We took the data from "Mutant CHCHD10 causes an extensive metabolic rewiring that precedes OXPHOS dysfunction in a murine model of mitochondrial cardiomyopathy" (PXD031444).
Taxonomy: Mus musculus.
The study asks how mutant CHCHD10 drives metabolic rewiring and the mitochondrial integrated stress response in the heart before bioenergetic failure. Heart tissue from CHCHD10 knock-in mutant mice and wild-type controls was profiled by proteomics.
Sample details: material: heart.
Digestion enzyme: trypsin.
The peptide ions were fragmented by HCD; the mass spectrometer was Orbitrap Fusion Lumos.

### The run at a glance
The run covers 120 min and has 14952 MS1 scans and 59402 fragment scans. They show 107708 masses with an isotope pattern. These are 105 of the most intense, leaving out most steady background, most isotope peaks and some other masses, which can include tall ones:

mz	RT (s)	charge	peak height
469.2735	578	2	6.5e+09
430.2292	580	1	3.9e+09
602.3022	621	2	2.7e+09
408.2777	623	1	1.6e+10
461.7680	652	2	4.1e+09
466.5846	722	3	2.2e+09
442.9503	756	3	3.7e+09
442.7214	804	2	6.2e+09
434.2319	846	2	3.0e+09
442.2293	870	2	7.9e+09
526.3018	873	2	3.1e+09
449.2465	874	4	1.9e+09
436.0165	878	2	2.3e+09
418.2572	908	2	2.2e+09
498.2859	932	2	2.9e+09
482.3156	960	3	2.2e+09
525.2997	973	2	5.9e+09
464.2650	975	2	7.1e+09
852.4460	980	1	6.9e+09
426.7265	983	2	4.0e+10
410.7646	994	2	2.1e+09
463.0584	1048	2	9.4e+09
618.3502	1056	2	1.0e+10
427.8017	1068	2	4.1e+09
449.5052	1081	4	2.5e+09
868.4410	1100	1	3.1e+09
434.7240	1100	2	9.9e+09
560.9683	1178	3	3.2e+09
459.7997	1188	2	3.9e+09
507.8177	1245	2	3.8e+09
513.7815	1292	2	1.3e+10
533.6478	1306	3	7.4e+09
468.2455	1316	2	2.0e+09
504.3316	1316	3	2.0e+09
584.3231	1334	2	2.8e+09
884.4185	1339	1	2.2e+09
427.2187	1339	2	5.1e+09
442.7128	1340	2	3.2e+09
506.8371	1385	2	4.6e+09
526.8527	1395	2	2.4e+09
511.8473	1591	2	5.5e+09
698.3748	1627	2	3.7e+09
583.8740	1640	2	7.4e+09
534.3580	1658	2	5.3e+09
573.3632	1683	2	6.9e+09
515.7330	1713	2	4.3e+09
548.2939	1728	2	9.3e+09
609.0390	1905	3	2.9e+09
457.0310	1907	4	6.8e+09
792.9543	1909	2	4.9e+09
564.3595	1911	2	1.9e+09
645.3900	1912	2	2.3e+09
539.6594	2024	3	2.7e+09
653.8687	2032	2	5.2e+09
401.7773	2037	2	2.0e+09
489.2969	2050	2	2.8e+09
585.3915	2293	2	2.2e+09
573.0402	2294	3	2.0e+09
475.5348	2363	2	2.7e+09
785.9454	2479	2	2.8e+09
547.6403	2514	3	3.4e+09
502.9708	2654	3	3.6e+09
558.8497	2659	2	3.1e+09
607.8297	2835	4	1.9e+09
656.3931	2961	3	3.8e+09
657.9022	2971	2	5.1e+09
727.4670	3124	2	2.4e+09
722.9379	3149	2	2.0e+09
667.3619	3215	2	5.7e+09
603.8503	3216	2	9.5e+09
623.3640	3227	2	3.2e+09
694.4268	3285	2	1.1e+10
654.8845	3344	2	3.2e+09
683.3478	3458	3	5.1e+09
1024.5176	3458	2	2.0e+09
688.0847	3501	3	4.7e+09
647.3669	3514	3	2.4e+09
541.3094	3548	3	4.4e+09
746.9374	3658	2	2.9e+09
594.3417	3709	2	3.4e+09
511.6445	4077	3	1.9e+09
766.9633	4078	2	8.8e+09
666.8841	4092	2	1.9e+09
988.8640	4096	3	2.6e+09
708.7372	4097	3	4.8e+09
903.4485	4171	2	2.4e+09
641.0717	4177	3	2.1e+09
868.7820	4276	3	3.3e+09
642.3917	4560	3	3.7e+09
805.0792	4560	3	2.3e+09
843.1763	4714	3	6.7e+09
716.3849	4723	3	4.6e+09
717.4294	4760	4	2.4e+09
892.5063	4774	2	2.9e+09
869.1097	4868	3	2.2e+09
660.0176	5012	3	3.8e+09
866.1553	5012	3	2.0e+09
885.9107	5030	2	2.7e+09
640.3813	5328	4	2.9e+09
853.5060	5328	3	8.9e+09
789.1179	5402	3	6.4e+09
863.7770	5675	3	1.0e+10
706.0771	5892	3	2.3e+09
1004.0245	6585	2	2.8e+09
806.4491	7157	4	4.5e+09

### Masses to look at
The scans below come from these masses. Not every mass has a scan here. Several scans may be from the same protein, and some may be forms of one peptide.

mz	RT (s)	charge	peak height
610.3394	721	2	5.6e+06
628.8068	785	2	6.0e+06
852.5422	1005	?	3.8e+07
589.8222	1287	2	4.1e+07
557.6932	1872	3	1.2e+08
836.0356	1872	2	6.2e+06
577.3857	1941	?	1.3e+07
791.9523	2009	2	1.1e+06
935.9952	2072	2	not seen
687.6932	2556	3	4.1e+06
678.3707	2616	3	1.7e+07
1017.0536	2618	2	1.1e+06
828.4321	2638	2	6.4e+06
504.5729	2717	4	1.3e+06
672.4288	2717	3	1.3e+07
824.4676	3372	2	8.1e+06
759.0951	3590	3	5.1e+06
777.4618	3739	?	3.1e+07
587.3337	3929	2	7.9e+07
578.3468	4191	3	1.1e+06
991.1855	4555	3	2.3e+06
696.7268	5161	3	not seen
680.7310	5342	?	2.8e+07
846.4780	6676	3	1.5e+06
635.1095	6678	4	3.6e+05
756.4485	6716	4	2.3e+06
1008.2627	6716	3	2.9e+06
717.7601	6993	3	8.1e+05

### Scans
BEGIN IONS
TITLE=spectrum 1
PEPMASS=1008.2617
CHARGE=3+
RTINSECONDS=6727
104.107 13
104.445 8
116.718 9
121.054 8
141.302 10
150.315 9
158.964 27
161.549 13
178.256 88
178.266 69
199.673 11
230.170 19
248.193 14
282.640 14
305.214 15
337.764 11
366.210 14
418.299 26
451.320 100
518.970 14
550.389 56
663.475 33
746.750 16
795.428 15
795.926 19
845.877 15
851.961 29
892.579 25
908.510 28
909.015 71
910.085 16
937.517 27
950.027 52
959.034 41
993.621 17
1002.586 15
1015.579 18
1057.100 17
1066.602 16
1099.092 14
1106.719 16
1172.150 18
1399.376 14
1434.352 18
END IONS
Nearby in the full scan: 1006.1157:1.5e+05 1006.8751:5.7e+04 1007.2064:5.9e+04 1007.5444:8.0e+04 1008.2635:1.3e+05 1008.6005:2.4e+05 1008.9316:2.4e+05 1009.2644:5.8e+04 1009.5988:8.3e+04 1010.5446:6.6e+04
Call: (tmtpro)-LQELNRVESESLLTLTTQLVK(tmtpro) (confidence 99%)
Protein: Small ribosomal subunit protein mS27 (Mrps27, Q8BK72)
Ions assigned: tag ion at 305.214, b1 at 418.299, y1 at 451.320, y2 at 550.389, y3 at 663.475, b11^2 at 795.428, b11^2 isotope at 795.926, b12^2 at 851.961, y5 at 892.579, b13^2 at 908.510, b14-H2O^2 at 950.027, b14^2 at 959.034, y6 at 993.621, parent-NH3^3 at 1002.586, b15^2 at 1015.579, b16-H2O^2 at 1057.100, y7 at 1106.719, b18-NH3^2 at 1172.150

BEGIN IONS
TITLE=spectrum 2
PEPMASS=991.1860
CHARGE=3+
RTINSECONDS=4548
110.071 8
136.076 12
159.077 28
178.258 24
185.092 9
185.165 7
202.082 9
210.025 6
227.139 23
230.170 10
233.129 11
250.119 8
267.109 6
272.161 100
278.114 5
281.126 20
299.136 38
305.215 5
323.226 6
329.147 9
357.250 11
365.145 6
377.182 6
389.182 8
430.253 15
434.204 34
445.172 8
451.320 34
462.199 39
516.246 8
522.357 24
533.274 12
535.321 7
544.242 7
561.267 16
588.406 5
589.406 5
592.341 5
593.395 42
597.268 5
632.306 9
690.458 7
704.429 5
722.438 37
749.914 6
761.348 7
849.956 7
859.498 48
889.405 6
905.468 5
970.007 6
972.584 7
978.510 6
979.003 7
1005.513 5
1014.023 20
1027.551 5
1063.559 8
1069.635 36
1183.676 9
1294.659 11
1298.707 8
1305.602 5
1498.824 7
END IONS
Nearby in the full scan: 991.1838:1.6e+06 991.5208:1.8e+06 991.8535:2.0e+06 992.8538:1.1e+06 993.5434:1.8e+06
Call: TGLIPSNYVAEQAESIDNPLHEAAK(tmtpro) (confidence 99%)
Protein: Osteoclast-stimulating factor 1 (Ostf1, Q62422)
Ions assigned: imm. H at 110.071, imm. Y at 136.076, b2 at 159.077, internal-PS at 185.092, internal-SN at 202.082, internal-NY-CO at 250.119, internal-HE at 267.109, b3 at 272.161, internal-NY at 278.114, internal-PSN-H2O at 281.126, internal-PSN at 299.136, tag ion at 305.215, internal-AEQ at 329.147, internal-SNY at 365.145, internal-NYV at 377.182, y5^2 at 430.253, y1 at 451.320, internal-PSNY at 462.199, y2 at 522.357, y7^2 at 535.321, internal-PSNYV at 561.267, y8^2 at 592.341, y3 at 593.395, internal-PSNYVA at 632.306, y4-H2O at 704.429, y4 at 722.438, y11^2 at 749.914, y13^2 at 849.956, y5 at 859.498, y14-NH3^2 at 905.468, y6 at 972.584, y15^2 at 978.510, y15^2 isotope at 979.003, y16-NH3^2 at 1005.513, y16^2 at 1014.023, y17^2 at 1063.559, y7 at 1069.635, y8 at 1183.676, y9 at 1298.707, y11 at 1498.824

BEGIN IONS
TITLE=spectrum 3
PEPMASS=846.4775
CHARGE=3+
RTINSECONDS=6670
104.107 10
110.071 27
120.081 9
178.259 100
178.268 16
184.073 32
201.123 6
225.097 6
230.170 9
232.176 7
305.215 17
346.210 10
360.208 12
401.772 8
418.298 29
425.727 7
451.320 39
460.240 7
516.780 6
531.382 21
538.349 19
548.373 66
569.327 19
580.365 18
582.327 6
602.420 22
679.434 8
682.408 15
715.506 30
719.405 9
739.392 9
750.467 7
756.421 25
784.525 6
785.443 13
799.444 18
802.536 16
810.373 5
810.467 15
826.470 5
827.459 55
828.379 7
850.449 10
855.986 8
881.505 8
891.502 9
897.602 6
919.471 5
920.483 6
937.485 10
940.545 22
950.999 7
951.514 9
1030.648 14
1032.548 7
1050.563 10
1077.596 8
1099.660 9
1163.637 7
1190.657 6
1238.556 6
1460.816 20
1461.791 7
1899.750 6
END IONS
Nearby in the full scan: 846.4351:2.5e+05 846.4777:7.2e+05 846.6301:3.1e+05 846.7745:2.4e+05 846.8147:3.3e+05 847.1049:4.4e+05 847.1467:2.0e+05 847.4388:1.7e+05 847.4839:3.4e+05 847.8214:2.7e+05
Call: (tmtpro)-LIALSIDSVEDHLAW(diox)SK(tmtpro) (confidence 90%)
Protein: Peroxiredoxin-6 (Prdx6, O08709)
Ions assigned: imm. H at 110.071, internal-LS at 201.123, tag ion at 305.215, b1 at 418.298, y1 at 451.320, b2 at 531.382, y2 at 538.349, b3 at 602.420, b4 at 715.506, y3-NH3 at 739.392, y3 at 756.421, b5-H2O at 784.525, b12^2 at 799.444, b5 at 802.536, y4 at 827.459, b13^2 at 855.986, b14^2 at 891.502, b6-H2O at 897.602, y5 at 940.545, b7 at 1030.648, y6 at 1077.596, b8-H2O at 1099.660, b11 at 1460.816

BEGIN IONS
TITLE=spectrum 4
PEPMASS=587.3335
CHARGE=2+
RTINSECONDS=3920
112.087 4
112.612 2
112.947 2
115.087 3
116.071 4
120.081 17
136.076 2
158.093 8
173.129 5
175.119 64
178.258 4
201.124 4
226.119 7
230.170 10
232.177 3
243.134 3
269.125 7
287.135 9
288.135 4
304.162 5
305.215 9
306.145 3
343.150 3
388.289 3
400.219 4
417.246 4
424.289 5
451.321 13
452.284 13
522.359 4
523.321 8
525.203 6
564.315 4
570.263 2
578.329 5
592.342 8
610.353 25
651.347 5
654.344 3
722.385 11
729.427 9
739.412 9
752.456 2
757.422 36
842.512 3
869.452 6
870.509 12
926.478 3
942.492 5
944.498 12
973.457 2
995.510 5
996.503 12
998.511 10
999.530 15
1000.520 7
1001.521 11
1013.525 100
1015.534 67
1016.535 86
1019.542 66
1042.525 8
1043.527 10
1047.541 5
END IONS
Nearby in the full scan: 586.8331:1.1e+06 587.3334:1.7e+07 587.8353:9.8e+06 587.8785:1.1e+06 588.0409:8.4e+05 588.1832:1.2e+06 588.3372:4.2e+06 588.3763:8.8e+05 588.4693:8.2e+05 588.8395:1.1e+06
Call: (tmtpro)-FASFIER (confidence 99%)
Protein: Neurofilament light polypeptide (Nefl, P08551)
Ions assigned: imm. R-NH3 at 112.087, imm. F at 120.081, y1-NH3 at 158.093, y1 at 175.119, y2-NH3 at 287.135, internal-ASF-H2O at 288.135, y2 at 304.162, tag ion at 305.215, internal-ASF at 306.145, y3-NH3 at 400.219, y3 at 417.246, a1 at 424.289, b1 at 452.284, b2 at 523.321, y4 at 564.315, parent-H2O^2 at 578.329, b3-H2O at 592.342, b3 at 610.353, y5 at 651.347, y6 at 722.385, a4 at 729.427, b4-H2O at 739.412, b4 at 757.422, a5 at 842.512, b5 at 870.509

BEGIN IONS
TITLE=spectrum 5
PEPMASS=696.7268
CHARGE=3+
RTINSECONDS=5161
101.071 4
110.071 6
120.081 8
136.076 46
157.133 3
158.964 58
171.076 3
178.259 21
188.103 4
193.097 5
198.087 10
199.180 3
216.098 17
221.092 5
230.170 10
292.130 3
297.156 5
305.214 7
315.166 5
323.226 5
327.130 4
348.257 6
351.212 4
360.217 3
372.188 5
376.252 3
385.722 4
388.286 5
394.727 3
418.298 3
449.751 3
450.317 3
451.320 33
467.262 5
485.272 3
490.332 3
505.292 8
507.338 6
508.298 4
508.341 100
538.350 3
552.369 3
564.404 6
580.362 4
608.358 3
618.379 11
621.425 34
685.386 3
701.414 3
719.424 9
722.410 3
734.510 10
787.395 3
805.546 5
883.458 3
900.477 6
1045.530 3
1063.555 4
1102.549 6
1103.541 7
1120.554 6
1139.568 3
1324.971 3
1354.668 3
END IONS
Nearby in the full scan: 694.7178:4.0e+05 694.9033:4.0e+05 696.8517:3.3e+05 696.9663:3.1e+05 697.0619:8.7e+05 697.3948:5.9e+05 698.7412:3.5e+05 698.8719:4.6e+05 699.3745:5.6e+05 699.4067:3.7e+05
Call: NTVGLSSQLYGYALLGK(tmtpro) (confidence 99%)
Protein: Small ribosomal subunit protein mS27 (Mrps27, Q8BK72)
Ions assigned: imm. Q at 101.071, imm. Y at 136.076, a2 at 188.103, internal-YG-CO at 193.097, b2-H2O at 198.087, b2 at 216.098, internal-YG at 221.092, internal-GYA at 292.130, b3-H2O at 297.156, tag ion at 305.214, b3 at 315.166, b4 at 372.188, y1 at 451.320, b5-H2O at 467.262, b5 at 485.272, y2-H2O at 490.332, y2 at 508.341, y3 at 621.425, y4 at 734.510, b8 at 787.395, y5 at 805.546, b9-NH3 at 883.458, b9 at 900.477, b10-H2O at 1045.530, b11-H2O at 1102.549, b11-NH3 at 1103.541, b11 at 1120.554, b13 at 1354.668

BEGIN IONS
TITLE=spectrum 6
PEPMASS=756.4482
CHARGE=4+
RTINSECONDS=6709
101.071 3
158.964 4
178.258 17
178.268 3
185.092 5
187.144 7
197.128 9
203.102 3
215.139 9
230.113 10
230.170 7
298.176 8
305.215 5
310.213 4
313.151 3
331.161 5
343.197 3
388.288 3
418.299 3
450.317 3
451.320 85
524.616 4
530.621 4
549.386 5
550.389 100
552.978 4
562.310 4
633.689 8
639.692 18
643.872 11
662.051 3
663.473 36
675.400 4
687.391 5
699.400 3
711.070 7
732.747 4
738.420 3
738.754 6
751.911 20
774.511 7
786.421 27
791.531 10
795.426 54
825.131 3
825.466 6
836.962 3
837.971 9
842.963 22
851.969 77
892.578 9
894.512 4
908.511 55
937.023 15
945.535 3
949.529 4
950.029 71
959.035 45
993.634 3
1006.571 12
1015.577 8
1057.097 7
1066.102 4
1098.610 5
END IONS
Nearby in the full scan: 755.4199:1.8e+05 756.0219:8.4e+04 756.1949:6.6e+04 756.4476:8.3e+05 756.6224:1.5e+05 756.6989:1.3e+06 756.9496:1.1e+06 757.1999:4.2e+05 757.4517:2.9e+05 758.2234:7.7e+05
The same neutral mass as scan 1, at another charge and at about the same time. Shared peaks include that scan's b13^2, b14^2, b15^2, y1, y2, y3, y5 and y6.
Call: (tmtpro)-LQELNRVESESLLTLTTQLVK(tmtpro) (confidence 99%)
Protein: Small ribosomal subunit protein mS27 (Mrps27, Q8BK72)
Ions assigned: imm. Q at 101.071, internal-TT-H2O at 185.092, internal-LT-CO at 187.144, internal-LT-H2O at 197.128, internal-TT at 203.102, internal-LT at 215.139, internal-TQ at 230.113, tag ion at 305.215, internal-TTQ-H2O at 313.151, internal-TTQ at 331.161, internal-TQL at 343.197, b1 at 418.299, y1 at 451.320, y2 at 550.389, b8^2 at 643.872, y3 at 663.473, b3 at 675.400, b9^2 at 687.391, b10^2 at 751.911, y4-NH3 at 774.511, b11-H2O^2 at 786.421, y4 at 791.531, b11^2 at 795.426, b12-H2O^2 at 842.963, b12^2 at 851.969, y5 at 892.578, b13^2 at 908.511, b14-H2O^2 at 950.029, b14^2 at 959.035, y6 at 993.634, b15-H2O^2 at 1006.571, b15^2 at 1015.577, b16-H2O^2 at 1057.097, b16^2 at 1066.102

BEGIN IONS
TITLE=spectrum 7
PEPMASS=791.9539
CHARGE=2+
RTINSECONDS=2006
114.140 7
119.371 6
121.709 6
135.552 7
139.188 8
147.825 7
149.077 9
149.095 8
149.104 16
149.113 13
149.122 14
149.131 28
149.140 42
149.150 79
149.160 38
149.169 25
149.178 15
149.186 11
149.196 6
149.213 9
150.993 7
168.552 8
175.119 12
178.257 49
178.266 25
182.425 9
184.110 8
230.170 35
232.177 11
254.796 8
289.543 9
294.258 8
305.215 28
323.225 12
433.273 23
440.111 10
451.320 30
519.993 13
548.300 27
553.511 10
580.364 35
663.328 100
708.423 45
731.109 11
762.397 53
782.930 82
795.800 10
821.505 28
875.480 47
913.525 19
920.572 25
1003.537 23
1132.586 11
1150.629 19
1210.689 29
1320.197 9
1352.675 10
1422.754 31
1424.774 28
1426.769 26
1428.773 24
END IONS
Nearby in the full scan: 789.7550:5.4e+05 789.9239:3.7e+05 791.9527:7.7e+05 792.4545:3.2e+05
Call: (tmtpro)-QDDVIQEK(tmtpro) (confidence 99%)
Protein: OTU domain-containing protein 7B (Otud7b, B2RUR8)
Ions assigned: tag ion at 305.215, b1 at 433.273, y1 at 451.320, b2 at 548.300, y2 at 580.364, b3 at 663.328, y3 at 708.423, b4 at 762.397, y4 at 821.505, b5 at 875.480, y5 at 920.572, b6 at 1003.537, b7 at 1132.586, y7 at 1150.629

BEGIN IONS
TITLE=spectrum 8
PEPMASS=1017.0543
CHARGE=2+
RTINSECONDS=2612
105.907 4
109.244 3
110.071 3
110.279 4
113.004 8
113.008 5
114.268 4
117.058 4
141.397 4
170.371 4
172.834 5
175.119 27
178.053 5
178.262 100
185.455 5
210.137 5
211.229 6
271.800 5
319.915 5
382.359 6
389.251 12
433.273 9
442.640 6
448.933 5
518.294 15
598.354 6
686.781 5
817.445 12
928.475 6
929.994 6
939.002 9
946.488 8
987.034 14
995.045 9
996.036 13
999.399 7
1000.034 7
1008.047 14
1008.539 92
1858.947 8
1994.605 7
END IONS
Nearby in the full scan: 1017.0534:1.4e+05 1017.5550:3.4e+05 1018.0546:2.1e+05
Call: (tmtpro)-QALQGEREGLEETLR (confidence 90%)
Protein: Neurofilament light polypeptide (Nefl, P08551)
Ions assigned: y1 at 175.119, y3 at 389.251, b1 at 433.273, y4 at 518.294, y7 at 817.445, y8-H2O at 928.475, b14^2 at 929.994, y8 at 946.488, parent-H2O^2 at 1008.047, parent-NH3^2 at 1008.539

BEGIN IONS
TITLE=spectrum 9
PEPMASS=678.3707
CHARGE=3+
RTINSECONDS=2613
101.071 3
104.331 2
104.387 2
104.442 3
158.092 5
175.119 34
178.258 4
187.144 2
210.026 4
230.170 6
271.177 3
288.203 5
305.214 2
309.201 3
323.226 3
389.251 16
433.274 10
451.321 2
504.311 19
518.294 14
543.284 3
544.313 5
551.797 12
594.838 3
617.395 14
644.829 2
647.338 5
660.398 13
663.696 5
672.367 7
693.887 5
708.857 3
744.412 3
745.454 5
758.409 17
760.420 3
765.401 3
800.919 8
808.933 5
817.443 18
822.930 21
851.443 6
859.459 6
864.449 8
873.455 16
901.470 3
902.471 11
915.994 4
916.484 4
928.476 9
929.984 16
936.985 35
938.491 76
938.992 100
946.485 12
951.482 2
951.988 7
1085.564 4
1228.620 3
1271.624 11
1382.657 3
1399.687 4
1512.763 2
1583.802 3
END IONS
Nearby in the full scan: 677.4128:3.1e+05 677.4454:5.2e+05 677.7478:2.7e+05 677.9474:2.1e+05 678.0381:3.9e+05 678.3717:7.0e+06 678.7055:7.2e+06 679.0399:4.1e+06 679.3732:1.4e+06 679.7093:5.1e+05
The same neutral mass as scan 8, at another charge and at about the same time. Recurring here: that scan's b1, y1, y3, y4, y7 and y8.
Call: (tmtpro)-QALQGEREGLEETLR (confidence 99%)
Protein: Neurofilament light polypeptide (Nefl, P08551)
Ions assigned: imm. Q at 101.071, y1-NH3 at 158.092, y1 at 175.119, y2-NH3 at 271.177, y2 at 288.203, tag ion at 305.214, y3 at 389.251, b1 at 433.274, b2 at 504.311, y4 at 518.294, y9-NH3^2 at 543.284, b7^2 at 544.313, y9^2 at 551.797, b3 at 617.395, y11^2 at 644.829, y5 at 647.338, parent-H2O^3 at 672.367, b10^2 at 693.887, y12^2 at 708.857, b4 at 745.454, b11^2 at 758.409, y6 at 760.420, y13^2 at 765.401, y14^2 at 800.919, y7 at 817.443, b12^2 at 822.930, b13-H2O^2 at 864.449, b13^2 at 873.455, y8-H2O at 928.476, y8 at 946.485, y9-NH3 at 1085.564, y11-NH3 at 1271.624, y12-NH3 at 1399.687, y13-NH3 at 1512.763, y14-NH3 at 1583.802

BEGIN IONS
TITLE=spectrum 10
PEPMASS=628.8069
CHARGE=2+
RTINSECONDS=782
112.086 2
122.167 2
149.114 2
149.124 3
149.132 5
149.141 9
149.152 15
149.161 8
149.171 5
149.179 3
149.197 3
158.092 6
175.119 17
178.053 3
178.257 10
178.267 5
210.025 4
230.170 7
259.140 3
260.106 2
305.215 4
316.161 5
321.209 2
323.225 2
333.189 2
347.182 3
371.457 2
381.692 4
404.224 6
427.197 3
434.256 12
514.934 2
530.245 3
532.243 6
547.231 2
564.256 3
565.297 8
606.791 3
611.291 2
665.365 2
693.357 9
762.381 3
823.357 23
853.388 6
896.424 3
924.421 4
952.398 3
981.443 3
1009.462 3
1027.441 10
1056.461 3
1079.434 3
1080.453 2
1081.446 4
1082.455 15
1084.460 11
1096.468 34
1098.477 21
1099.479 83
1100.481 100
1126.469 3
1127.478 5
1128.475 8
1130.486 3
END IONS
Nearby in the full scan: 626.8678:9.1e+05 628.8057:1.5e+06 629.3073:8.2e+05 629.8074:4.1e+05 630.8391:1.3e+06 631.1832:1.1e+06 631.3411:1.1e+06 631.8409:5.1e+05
Call: (tmtpro)-EMQC(cam)AGTR (confidence 99%)
Protein: Complement factor I (Cfi, Q61129)
Ions assigned: imm. R-NH3 at 112.086, y1-NH3 at 158.092, y1 at 175.119, y2-NH3 at 259.140, tag ion at 305.215, y3-NH3 at 316.161, y3 at 333.189, y4 at 404.224, b1 at 434.256, y5-NH3 at 547.231, y5 at 564.256, b2 at 565.297, a3 at 665.365, b3 at 693.357, y7 at 823.357, b4 at 853.388, a5 at 896.424, b5 at 924.421, b6 at 981.443

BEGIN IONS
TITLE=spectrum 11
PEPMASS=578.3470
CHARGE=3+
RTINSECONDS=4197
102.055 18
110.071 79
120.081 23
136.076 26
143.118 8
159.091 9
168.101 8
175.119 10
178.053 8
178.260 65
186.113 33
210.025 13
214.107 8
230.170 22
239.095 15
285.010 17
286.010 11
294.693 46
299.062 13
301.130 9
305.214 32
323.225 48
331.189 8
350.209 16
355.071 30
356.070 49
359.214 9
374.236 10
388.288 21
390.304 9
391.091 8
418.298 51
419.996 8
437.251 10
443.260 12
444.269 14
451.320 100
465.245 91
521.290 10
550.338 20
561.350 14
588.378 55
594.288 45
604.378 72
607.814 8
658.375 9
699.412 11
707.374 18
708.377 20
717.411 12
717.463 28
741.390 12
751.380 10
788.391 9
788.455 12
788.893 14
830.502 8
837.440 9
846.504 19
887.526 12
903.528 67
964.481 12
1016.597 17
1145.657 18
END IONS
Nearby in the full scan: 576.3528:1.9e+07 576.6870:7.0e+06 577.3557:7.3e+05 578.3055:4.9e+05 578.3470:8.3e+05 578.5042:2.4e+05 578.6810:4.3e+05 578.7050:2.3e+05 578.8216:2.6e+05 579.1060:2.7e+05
Call: (tmtpro)-LWIEGIEHK(tmtpro) (confidence 99%)
Protein: Exocyst complex component 4 (Exoc4, O35382)
Ions assigned: imm. E at 102.055, imm. H at 110.071, imm. W at 159.091, y2^2 at 294.693, tag ion at 305.214, y3-H2O^2 at 350.209, y3^2 at 359.214, a1 at 390.304, b1 at 418.298, y5^2 at 444.269, y1 at 451.320, y2 at 588.378, b2 at 604.378, y8^2 at 658.375, y3-H2O at 699.412, b3 at 717.463, y4 at 830.502, b4 at 846.504, y5 at 887.526, b5 at 903.528, b7 at 1145.657

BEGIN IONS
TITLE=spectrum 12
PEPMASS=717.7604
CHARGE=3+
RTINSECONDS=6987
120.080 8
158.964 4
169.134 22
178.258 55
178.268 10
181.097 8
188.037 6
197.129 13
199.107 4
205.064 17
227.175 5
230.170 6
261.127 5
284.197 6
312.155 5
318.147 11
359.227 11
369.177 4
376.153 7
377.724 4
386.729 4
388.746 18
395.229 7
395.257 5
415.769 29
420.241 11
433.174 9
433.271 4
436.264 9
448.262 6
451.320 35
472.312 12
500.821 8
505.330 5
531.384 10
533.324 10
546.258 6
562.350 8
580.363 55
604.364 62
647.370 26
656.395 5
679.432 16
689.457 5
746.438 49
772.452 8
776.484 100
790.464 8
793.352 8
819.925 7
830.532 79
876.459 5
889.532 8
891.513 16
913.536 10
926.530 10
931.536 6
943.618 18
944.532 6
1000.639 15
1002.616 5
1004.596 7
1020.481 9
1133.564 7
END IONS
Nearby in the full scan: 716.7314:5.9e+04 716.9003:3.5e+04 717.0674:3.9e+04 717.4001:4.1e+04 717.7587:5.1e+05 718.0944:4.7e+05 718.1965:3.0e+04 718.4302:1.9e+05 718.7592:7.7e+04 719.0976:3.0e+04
Call: (tmtpro)-DLAILLGM(ox)LDPVEK(tmtpro) (confidence 99%)
Protein: Peroxiredoxin-6 (Prdx6, O08709)
Ions assigned: internal-PV-CO at 169.134, internal-PV at 197.129, internal-GM(ox) at 205.064, internal-IL at 227.175, internal-M(ox)L at 261.127, internal-LLG at 284.197, internal-DPV at 312.155, internal-LGM(ox) at 318.147, internal-M(ox)LD at 376.153, y4^2 at 388.746, b1 at 420.241, internal-GM(ox)LD at 433.174, y1 at 451.320, a2 at 505.330, b2 at 533.324, y2-H2O at 562.350, y2 at 580.363, b3 at 604.364, y3 at 679.432, y4 at 776.484, b5 at 830.532, y5 at 891.513, b6 at 943.618, b7 at 1000.639, y6 at 1004.596

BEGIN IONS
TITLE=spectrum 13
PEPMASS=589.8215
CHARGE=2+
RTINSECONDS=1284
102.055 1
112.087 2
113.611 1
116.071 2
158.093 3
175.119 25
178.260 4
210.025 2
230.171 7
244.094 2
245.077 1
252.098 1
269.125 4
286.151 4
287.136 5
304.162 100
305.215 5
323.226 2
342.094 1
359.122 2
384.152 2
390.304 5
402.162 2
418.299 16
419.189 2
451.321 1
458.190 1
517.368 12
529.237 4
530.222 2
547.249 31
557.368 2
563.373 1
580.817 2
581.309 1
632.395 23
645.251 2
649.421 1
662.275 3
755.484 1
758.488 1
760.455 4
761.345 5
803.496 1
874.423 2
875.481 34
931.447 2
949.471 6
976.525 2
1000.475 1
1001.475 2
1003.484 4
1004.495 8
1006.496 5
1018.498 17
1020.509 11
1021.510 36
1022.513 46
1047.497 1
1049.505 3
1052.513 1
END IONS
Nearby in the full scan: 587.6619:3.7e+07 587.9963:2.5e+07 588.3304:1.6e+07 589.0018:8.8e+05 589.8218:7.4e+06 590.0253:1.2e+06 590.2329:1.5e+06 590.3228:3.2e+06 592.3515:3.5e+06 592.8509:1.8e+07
Call: (tmtpro)-LVDQDER (confidence 99%)
Protein: Complement factor I (Cfi, Q61129)
Ions assigned: imm. E at 102.055, imm. R-NH3 at 112.087, y1-NH3 at 158.093, y1 at 175.119, internal-DQ at 244.094, internal-DE at 245.077, y2-H2O at 286.151, y2-NH3 at 287.136, y2 at 304.162, tag ion at 305.215, internal-DQD at 359.122, a1 at 390.304, y3-NH3 at 402.162, b1 at 418.299, y3 at 419.189, internal-VDQD at 458.190, b2 at 517.368, y4-H2O at 529.237, y4-NH3 at 530.222, y4 at 547.249, parent-H2O^2 at 580.817, parent-NH3^2 at 581.309, b3 at 632.395, y5-NH3 at 645.251, y5 at 662.275, b4 at 760.455, y6 at 761.345, b5 at 875.481

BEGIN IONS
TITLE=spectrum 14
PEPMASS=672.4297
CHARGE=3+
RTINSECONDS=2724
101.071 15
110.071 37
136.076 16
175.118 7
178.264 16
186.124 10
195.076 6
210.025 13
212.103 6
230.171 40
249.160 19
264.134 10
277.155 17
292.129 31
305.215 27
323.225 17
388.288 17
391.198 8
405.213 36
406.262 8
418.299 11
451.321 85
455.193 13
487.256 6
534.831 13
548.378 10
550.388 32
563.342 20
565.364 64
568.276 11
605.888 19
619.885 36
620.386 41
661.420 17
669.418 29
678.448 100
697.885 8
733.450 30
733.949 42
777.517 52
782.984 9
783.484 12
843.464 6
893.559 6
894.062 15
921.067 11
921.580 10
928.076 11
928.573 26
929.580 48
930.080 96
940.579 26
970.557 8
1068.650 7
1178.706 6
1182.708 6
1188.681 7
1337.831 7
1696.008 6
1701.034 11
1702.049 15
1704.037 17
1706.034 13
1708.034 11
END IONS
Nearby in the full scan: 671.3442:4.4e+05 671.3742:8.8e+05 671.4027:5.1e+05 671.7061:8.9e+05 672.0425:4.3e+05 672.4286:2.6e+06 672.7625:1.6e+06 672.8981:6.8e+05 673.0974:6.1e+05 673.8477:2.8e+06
Call: (tmtpro)-TK(tmtpro)TEGLVQVK(tmtpro) (confidence 99%)
Protein: Complement factor I (Cfi, Q61129)
Ions assigned: imm. Q at 101.071, tag ion at 305.215, b1 at 406.262, y1 at 451.321, b4^2 at 534.831, y2 at 550.388, b5^2 at 563.342, b6^2 at 619.885, b6^2 isotope at 620.386, y3-NH3 at 661.420, b7^2 at 669.418, y3 at 678.448, b8^2 at 733.450, b8^2 isotope at 733.949, y4 at 777.517, b9^2 at 782.984, b9^2 isotope at 783.484, b4 at 1068.650, b7 at 1337.831

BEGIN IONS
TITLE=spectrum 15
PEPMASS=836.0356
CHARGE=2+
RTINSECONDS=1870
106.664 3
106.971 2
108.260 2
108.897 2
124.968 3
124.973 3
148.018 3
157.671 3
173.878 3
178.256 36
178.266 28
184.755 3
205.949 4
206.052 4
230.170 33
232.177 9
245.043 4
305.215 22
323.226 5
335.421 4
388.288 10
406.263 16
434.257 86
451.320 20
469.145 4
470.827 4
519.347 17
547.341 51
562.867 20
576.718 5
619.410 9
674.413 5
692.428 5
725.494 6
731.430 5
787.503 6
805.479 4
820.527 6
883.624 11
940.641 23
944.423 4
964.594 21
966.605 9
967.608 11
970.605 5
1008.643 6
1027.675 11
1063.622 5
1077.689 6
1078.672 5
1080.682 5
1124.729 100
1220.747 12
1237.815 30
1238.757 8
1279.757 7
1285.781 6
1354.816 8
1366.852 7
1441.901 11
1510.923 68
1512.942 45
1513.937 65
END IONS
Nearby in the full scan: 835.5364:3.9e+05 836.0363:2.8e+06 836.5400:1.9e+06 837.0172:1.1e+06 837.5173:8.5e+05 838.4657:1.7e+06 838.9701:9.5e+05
Call: (tmtpro)-ELPSGK(tmtpro)K(tmtpro) (confidence 99%)
Protein: Peroxiredoxin-6 (Prdx6, O08709)
Ions assigned: tag ion at 305.215, a1 at 406.263, b1 at 434.257, y1 at 451.320, a2 at 519.347, b2 at 547.341, y5^2 at 562.867, y6^2 at 619.410, internal-PSGK(tmtpro) at 674.413, b4 at 731.430, y2 at 883.624, y3 at 940.641, y4 at 1027.675, y5 at 1124.729, b6 at 1220.747, y6 at 1237.815

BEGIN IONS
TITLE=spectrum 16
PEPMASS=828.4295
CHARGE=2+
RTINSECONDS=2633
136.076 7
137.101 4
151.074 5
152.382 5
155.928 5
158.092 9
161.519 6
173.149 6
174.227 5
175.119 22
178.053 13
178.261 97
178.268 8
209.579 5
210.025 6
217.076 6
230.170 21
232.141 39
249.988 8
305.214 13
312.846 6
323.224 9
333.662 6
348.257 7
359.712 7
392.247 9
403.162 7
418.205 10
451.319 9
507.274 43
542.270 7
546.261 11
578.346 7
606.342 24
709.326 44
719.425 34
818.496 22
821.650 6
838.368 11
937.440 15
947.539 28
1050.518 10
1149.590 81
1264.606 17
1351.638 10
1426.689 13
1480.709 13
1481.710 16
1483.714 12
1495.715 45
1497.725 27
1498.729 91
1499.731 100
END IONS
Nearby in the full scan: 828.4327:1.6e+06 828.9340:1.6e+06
Call: (tmtpro)-SDVLVEYQGEGR (confidence 99%)
Protein: N-acetylglucosamine-6-sulfatase (Gns, Q8BFR4)
Ions assigned: imm. Y at 136.076, y1-NH3 at 158.092, y1 at 175.119, y2 at 232.141, tag ion at 305.214, b1 at 392.247, y4 at 418.205, b2 at 507.274, y5 at 546.261, a3 at 578.346, b3 at 606.342, y6 at 709.326, b4 at 719.425, b5 at 818.496, y7 at 838.368, y8 at 937.440, b6 at 947.539, y9 at 1050.518, y10 at 1149.590, y11 at 1264.606

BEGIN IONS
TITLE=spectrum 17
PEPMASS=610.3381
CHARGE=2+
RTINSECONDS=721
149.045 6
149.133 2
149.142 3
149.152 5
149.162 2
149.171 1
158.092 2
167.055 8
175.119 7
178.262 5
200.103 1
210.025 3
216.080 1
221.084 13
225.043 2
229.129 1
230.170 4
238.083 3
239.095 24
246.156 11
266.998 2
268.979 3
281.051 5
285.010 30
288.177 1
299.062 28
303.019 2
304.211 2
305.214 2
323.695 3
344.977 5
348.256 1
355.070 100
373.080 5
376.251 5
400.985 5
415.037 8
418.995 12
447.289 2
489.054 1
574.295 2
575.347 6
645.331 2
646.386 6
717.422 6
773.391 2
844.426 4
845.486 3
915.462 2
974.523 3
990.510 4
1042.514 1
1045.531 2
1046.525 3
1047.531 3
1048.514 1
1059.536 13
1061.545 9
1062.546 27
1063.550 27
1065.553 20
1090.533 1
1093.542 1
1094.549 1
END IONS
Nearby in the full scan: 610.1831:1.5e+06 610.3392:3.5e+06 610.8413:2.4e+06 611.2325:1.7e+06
Call: (tmtpro)-AAQAAQEAR (confidence 90%)
Protein: Plasmalemma vesicle associated protein (Plvap, G3X924)
Ions assigned: y1-NH3 at 158.092, y1 at 175.119, y2-NH3 at 229.129, y2 at 246.156, tag ion at 305.214, a1 at 348.256, b1 at 376.251, b2 at 447.289, y5 at 574.295, b3 at 575.347, y6 at 645.331, b4 at 646.386, b5 at 717.422, y7 at 773.391, y8 at 844.426, b6 at 845.486, b7 at 974.523

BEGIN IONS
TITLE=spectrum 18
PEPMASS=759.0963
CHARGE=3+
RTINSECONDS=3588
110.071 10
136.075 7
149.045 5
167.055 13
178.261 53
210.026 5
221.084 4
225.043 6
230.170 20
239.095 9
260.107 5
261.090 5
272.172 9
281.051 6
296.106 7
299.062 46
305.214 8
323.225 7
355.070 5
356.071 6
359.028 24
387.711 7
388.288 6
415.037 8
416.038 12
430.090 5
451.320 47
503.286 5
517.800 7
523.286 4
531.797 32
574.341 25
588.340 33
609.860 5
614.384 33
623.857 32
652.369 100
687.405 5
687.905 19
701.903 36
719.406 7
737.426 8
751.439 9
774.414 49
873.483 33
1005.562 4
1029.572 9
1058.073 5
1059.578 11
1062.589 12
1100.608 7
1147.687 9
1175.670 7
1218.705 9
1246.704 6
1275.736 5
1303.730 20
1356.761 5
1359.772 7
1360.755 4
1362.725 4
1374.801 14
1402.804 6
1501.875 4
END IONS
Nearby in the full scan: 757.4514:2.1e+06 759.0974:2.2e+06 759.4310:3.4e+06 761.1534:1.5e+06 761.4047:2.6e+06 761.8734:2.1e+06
Call: (tmtpro)-RTELSNGLAGVVC(cam)YK(tmtpro) (confidence 99%)
Protein: Complement factor I (Cfi, Q61129)
Ions assigned: imm. Y at 136.075, internal-VC(cam) at 260.107, tag ion at 305.214, y3^2 at 387.711, y1 at 451.320, b6^2 at 503.286, b7-NH3^2 at 523.286, b7^2 at 531.797, b8^2 at 588.340, y2 at 614.384, b9^2 at 623.857, b10^2 at 652.369, b11^2 at 701.903, b12^2 at 751.439, y3 at 774.414, y4 at 873.483, b6 at 1005.562, y6 at 1029.572, b7 at 1062.589, y7 at 1100.608, b8 at 1175.670, b9 at 1246.704, a10 at 1275.736, b10 at 1303.730, a11 at 1374.801, b11 at 1402.804, b12 at 1501.875

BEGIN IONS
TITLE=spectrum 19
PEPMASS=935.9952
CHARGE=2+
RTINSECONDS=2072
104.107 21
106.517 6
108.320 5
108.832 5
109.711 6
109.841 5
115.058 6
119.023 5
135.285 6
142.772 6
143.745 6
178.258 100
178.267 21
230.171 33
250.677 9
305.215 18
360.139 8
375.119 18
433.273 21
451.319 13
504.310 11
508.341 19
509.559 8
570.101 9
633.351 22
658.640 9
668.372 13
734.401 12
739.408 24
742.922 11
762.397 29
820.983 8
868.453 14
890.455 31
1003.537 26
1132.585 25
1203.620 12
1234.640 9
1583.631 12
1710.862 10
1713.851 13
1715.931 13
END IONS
Call: (tmtpro)-QAEEQLEAC(cam)GK(tmtpro) (confidence 99%)
Protein: Plasmalemma vesicle associated protein (Plvap, G3X924)
Ions assigned: tag ion at 305.215, b1 at 433.273, y1 at 451.319, b2 at 504.310, y2 at 508.341, b3 at 633.351, y3 at 668.372, a4 at 734.401, y4 at 739.408, b4 at 762.397, y5 at 868.453, b5 at 890.455, b6 at 1003.537, b7 at 1132.585, b8 at 1203.620

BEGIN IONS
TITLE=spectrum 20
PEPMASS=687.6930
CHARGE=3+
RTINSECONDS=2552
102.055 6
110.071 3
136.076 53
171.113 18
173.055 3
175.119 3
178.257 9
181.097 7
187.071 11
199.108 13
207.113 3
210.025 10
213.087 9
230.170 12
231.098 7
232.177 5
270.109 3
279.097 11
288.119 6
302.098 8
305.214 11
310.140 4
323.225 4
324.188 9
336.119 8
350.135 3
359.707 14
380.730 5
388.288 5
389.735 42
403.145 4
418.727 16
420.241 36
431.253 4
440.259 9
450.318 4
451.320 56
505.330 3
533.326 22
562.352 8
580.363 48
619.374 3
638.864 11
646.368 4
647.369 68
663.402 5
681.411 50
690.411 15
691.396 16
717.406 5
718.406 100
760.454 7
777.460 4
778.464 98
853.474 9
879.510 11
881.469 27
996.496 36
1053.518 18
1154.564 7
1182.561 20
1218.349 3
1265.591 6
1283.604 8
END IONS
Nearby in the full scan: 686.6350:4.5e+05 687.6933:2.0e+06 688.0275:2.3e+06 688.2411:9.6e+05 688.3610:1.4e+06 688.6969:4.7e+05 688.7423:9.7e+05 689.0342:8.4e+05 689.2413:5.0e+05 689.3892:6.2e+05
Call: (tmtpro)-DINAYN(deam)GETPTEK(tmtpro) (confidence 99%)
Protein: Peroxiredoxin-6 (Prdx6, O08709)
Ions assigned: imm. E at 102.055, imm. Y at 136.076, internal-TP-CO at 171.113, internal-N(deam)G at 173.055, internal-TP-H2O at 181.097, internal-GE at 187.071, internal-TP at 199.108, internal-ET-H2O at 213.087, internal-ET at 231.098, internal-GET-H2O at 270.109, internal-YN(deam) at 279.097, internal-GET at 288.119, internal-N(deam)GE at 302.098, tag ion at 305.214, internal-YN(deam)G at 336.119, internal-AYN(deam) at 350.135, y4-H2O^2 at 380.730, y4^2 at 389.735, internal-N(deam)GET at 403.145, b1 at 420.241, y5-H2O^2 at 431.253, y5^2 at 440.259, y1 at 451.320, a2 at 505.330, b2 at 533.326, y2-H2O at 562.352, y2 at 580.363, a3 at 619.374, b3 at 647.369, y3-H2O at 663.402, y3 at 681.411, a4 at 690.411, b4 at 718.406, y4-H2O at 760.454, y4 at 778.464, a5 at 853.474, y5 at 879.510, b5 at 881.469, b6 at 996.496, b7 at 1053.518, a8 at 1154.564, b8 at 1182.561, b9-H2O at 1265.591, b9 at 1283.604

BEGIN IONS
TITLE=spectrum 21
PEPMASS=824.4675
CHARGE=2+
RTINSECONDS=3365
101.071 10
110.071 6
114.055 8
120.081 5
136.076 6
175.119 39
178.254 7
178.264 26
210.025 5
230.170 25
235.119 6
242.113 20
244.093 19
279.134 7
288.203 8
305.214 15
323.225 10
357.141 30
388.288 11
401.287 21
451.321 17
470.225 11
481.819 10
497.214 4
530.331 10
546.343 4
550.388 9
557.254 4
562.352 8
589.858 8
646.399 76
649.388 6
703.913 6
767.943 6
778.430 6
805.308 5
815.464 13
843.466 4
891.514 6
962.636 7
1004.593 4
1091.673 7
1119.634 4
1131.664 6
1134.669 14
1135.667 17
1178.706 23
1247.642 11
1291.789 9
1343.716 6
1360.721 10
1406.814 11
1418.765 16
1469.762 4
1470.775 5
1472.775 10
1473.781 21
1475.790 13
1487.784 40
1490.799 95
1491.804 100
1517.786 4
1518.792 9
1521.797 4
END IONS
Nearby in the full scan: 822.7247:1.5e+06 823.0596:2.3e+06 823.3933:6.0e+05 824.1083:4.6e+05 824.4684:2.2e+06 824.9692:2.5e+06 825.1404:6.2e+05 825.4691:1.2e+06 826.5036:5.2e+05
Call: (ac)-AQDLSEK(tmtpro)ELLR (confidence 99%)
Protein: Guanine nucleotide-binding protein G(I)/G(S)/G(O) subunit gamma-T2 (Gngt2, Q61017)
Ions assigned: imm. Q at 101.071, b1 at 114.055, y1 at 175.119, b2 at 242.113, y2 at 288.203, tag ion at 305.214, b3 at 357.141, y3 at 401.287, b4 at 470.225, y5^2 at 481.819, y4 at 530.331, y6^2 at 546.343, b5 at 557.254, y7^2 at 589.858, y8^2 at 646.399, internal-SEK(tmtpro) at 649.388, y9^2 at 703.913, y10^2 at 767.943, internal-SEK(tmtpro)E at 778.430, parent-H2O^2 at 815.464, y5 at 962.636, y6 at 1091.673, y7 at 1178.706, b8 at 1247.642, y8 at 1291.789, b9 at 1360.721, y9 at 1406.814

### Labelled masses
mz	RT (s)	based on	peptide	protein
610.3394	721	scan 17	(tmtpro)-AAQAAQEAR	Plvap
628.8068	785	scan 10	(tmtpro)-EMQC(cam)AGTR	Cfi
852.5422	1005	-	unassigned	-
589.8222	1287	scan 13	(tmtpro)-LVDQDER	Cfi
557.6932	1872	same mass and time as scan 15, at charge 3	(tmtpro)-ELPSGK(tmtpro)K(tmtpro)	Prdx6
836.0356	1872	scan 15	(tmtpro)-ELPSGK(tmtpro)K(tmtpro)	Prdx6
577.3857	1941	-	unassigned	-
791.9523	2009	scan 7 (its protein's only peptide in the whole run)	(tmtpro)-QDDVIQEK(tmtpro)	Otud7b (rests on one peptide)
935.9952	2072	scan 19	(tmtpro)-QAEEQLEAC(cam)GK(tmtpro)	Plvap
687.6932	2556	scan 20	(tmtpro)-DINAYN(deam)GETPTEK(tmtpro)	Prdx6
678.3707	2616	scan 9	(tmtpro)-QALQGEREGLEETLR	Nefl
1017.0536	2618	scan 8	(tmtpro)-QALQGEREGLEETLR	Nefl
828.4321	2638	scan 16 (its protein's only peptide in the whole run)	(tmtpro)-SDVLVEYQGEGR	Gns (rests on one peptide)
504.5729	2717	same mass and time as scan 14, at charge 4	(tmtpro)-TK(tmtpro)TEGLVQVK(tmtpro)	Cfi
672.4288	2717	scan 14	(tmtpro)-TK(tmtpro)TEGLVQVK(tmtpro)	Cfi
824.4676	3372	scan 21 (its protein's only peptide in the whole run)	(ac)-AQDLSEK(tmtpro)ELLR	Gngt2 (rests on one peptide)
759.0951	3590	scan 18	(tmtpro)-RTELSNGLAGVVC(cam)YK(tmtpro)	Cfi
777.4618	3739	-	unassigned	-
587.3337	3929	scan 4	(tmtpro)-FASFIER	Nefl
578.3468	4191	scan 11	(tmtpro)-LWIEGIEHK(tmtpro)	Exoc4
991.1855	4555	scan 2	TGLIPSNYVAEQAESIDNPLHEAAK(tmtpro)	Ostf1
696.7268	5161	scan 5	NTVGLSSQLYGYALLGK(tmtpro)	Mrps27
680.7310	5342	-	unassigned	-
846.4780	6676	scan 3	(tmtpro)-LIALSIDSVEDHLAW(diox)SK(tmtpro)	Prdx6
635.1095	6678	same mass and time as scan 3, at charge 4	(tmtpro)-LIALSIDSVEDHLAW(diox)SK(tmtpro)	Prdx6
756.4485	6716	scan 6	(tmtpro)-LQELNRVESESLLTLTTQLVK(tmtpro)	Mrps27
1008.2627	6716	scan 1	(tmtpro)-LQELNRVESESLLTLTTQLVK(tmtpro)	Mrps27
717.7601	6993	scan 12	(tmtpro)-DLAILLGM(ox)LDPVEK(tmtpro)	Prdx6

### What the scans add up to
- Scans 1, 5 and 6: 2 peptides of Small ribosomal subunit protein mS27 (Mrps27, Q8BK72). These scans cover residues 217-233 and 342-362 of its 415 residues.
- Scans 3, 12, 15 and 20: 4 peptides of Peroxiredoxin-6 (Prdx6, O08709). These scans cover residues 68-97, 109-122 and 210-216 of its 224 residues.
- Scans 4, 8 and 9: 2 peptides of Neurofilament light polypeptide (Nefl, P08551). These scans cover residues 101-107 and 158-172 of its 543 residues.
- Scans 10, 13, 14 and 18: 4 peptides of Complement factor I (Cfi, Q61129). These scans cover residues 124-140, 207-221 and 527-534 of its 603 residues.
- Scans 17 and 19: 2 peptides of Plasmalemma vesicle associated protein (Plvap, G3X924). These scans cover residues 191-201 and 311-319 of its 438 residues.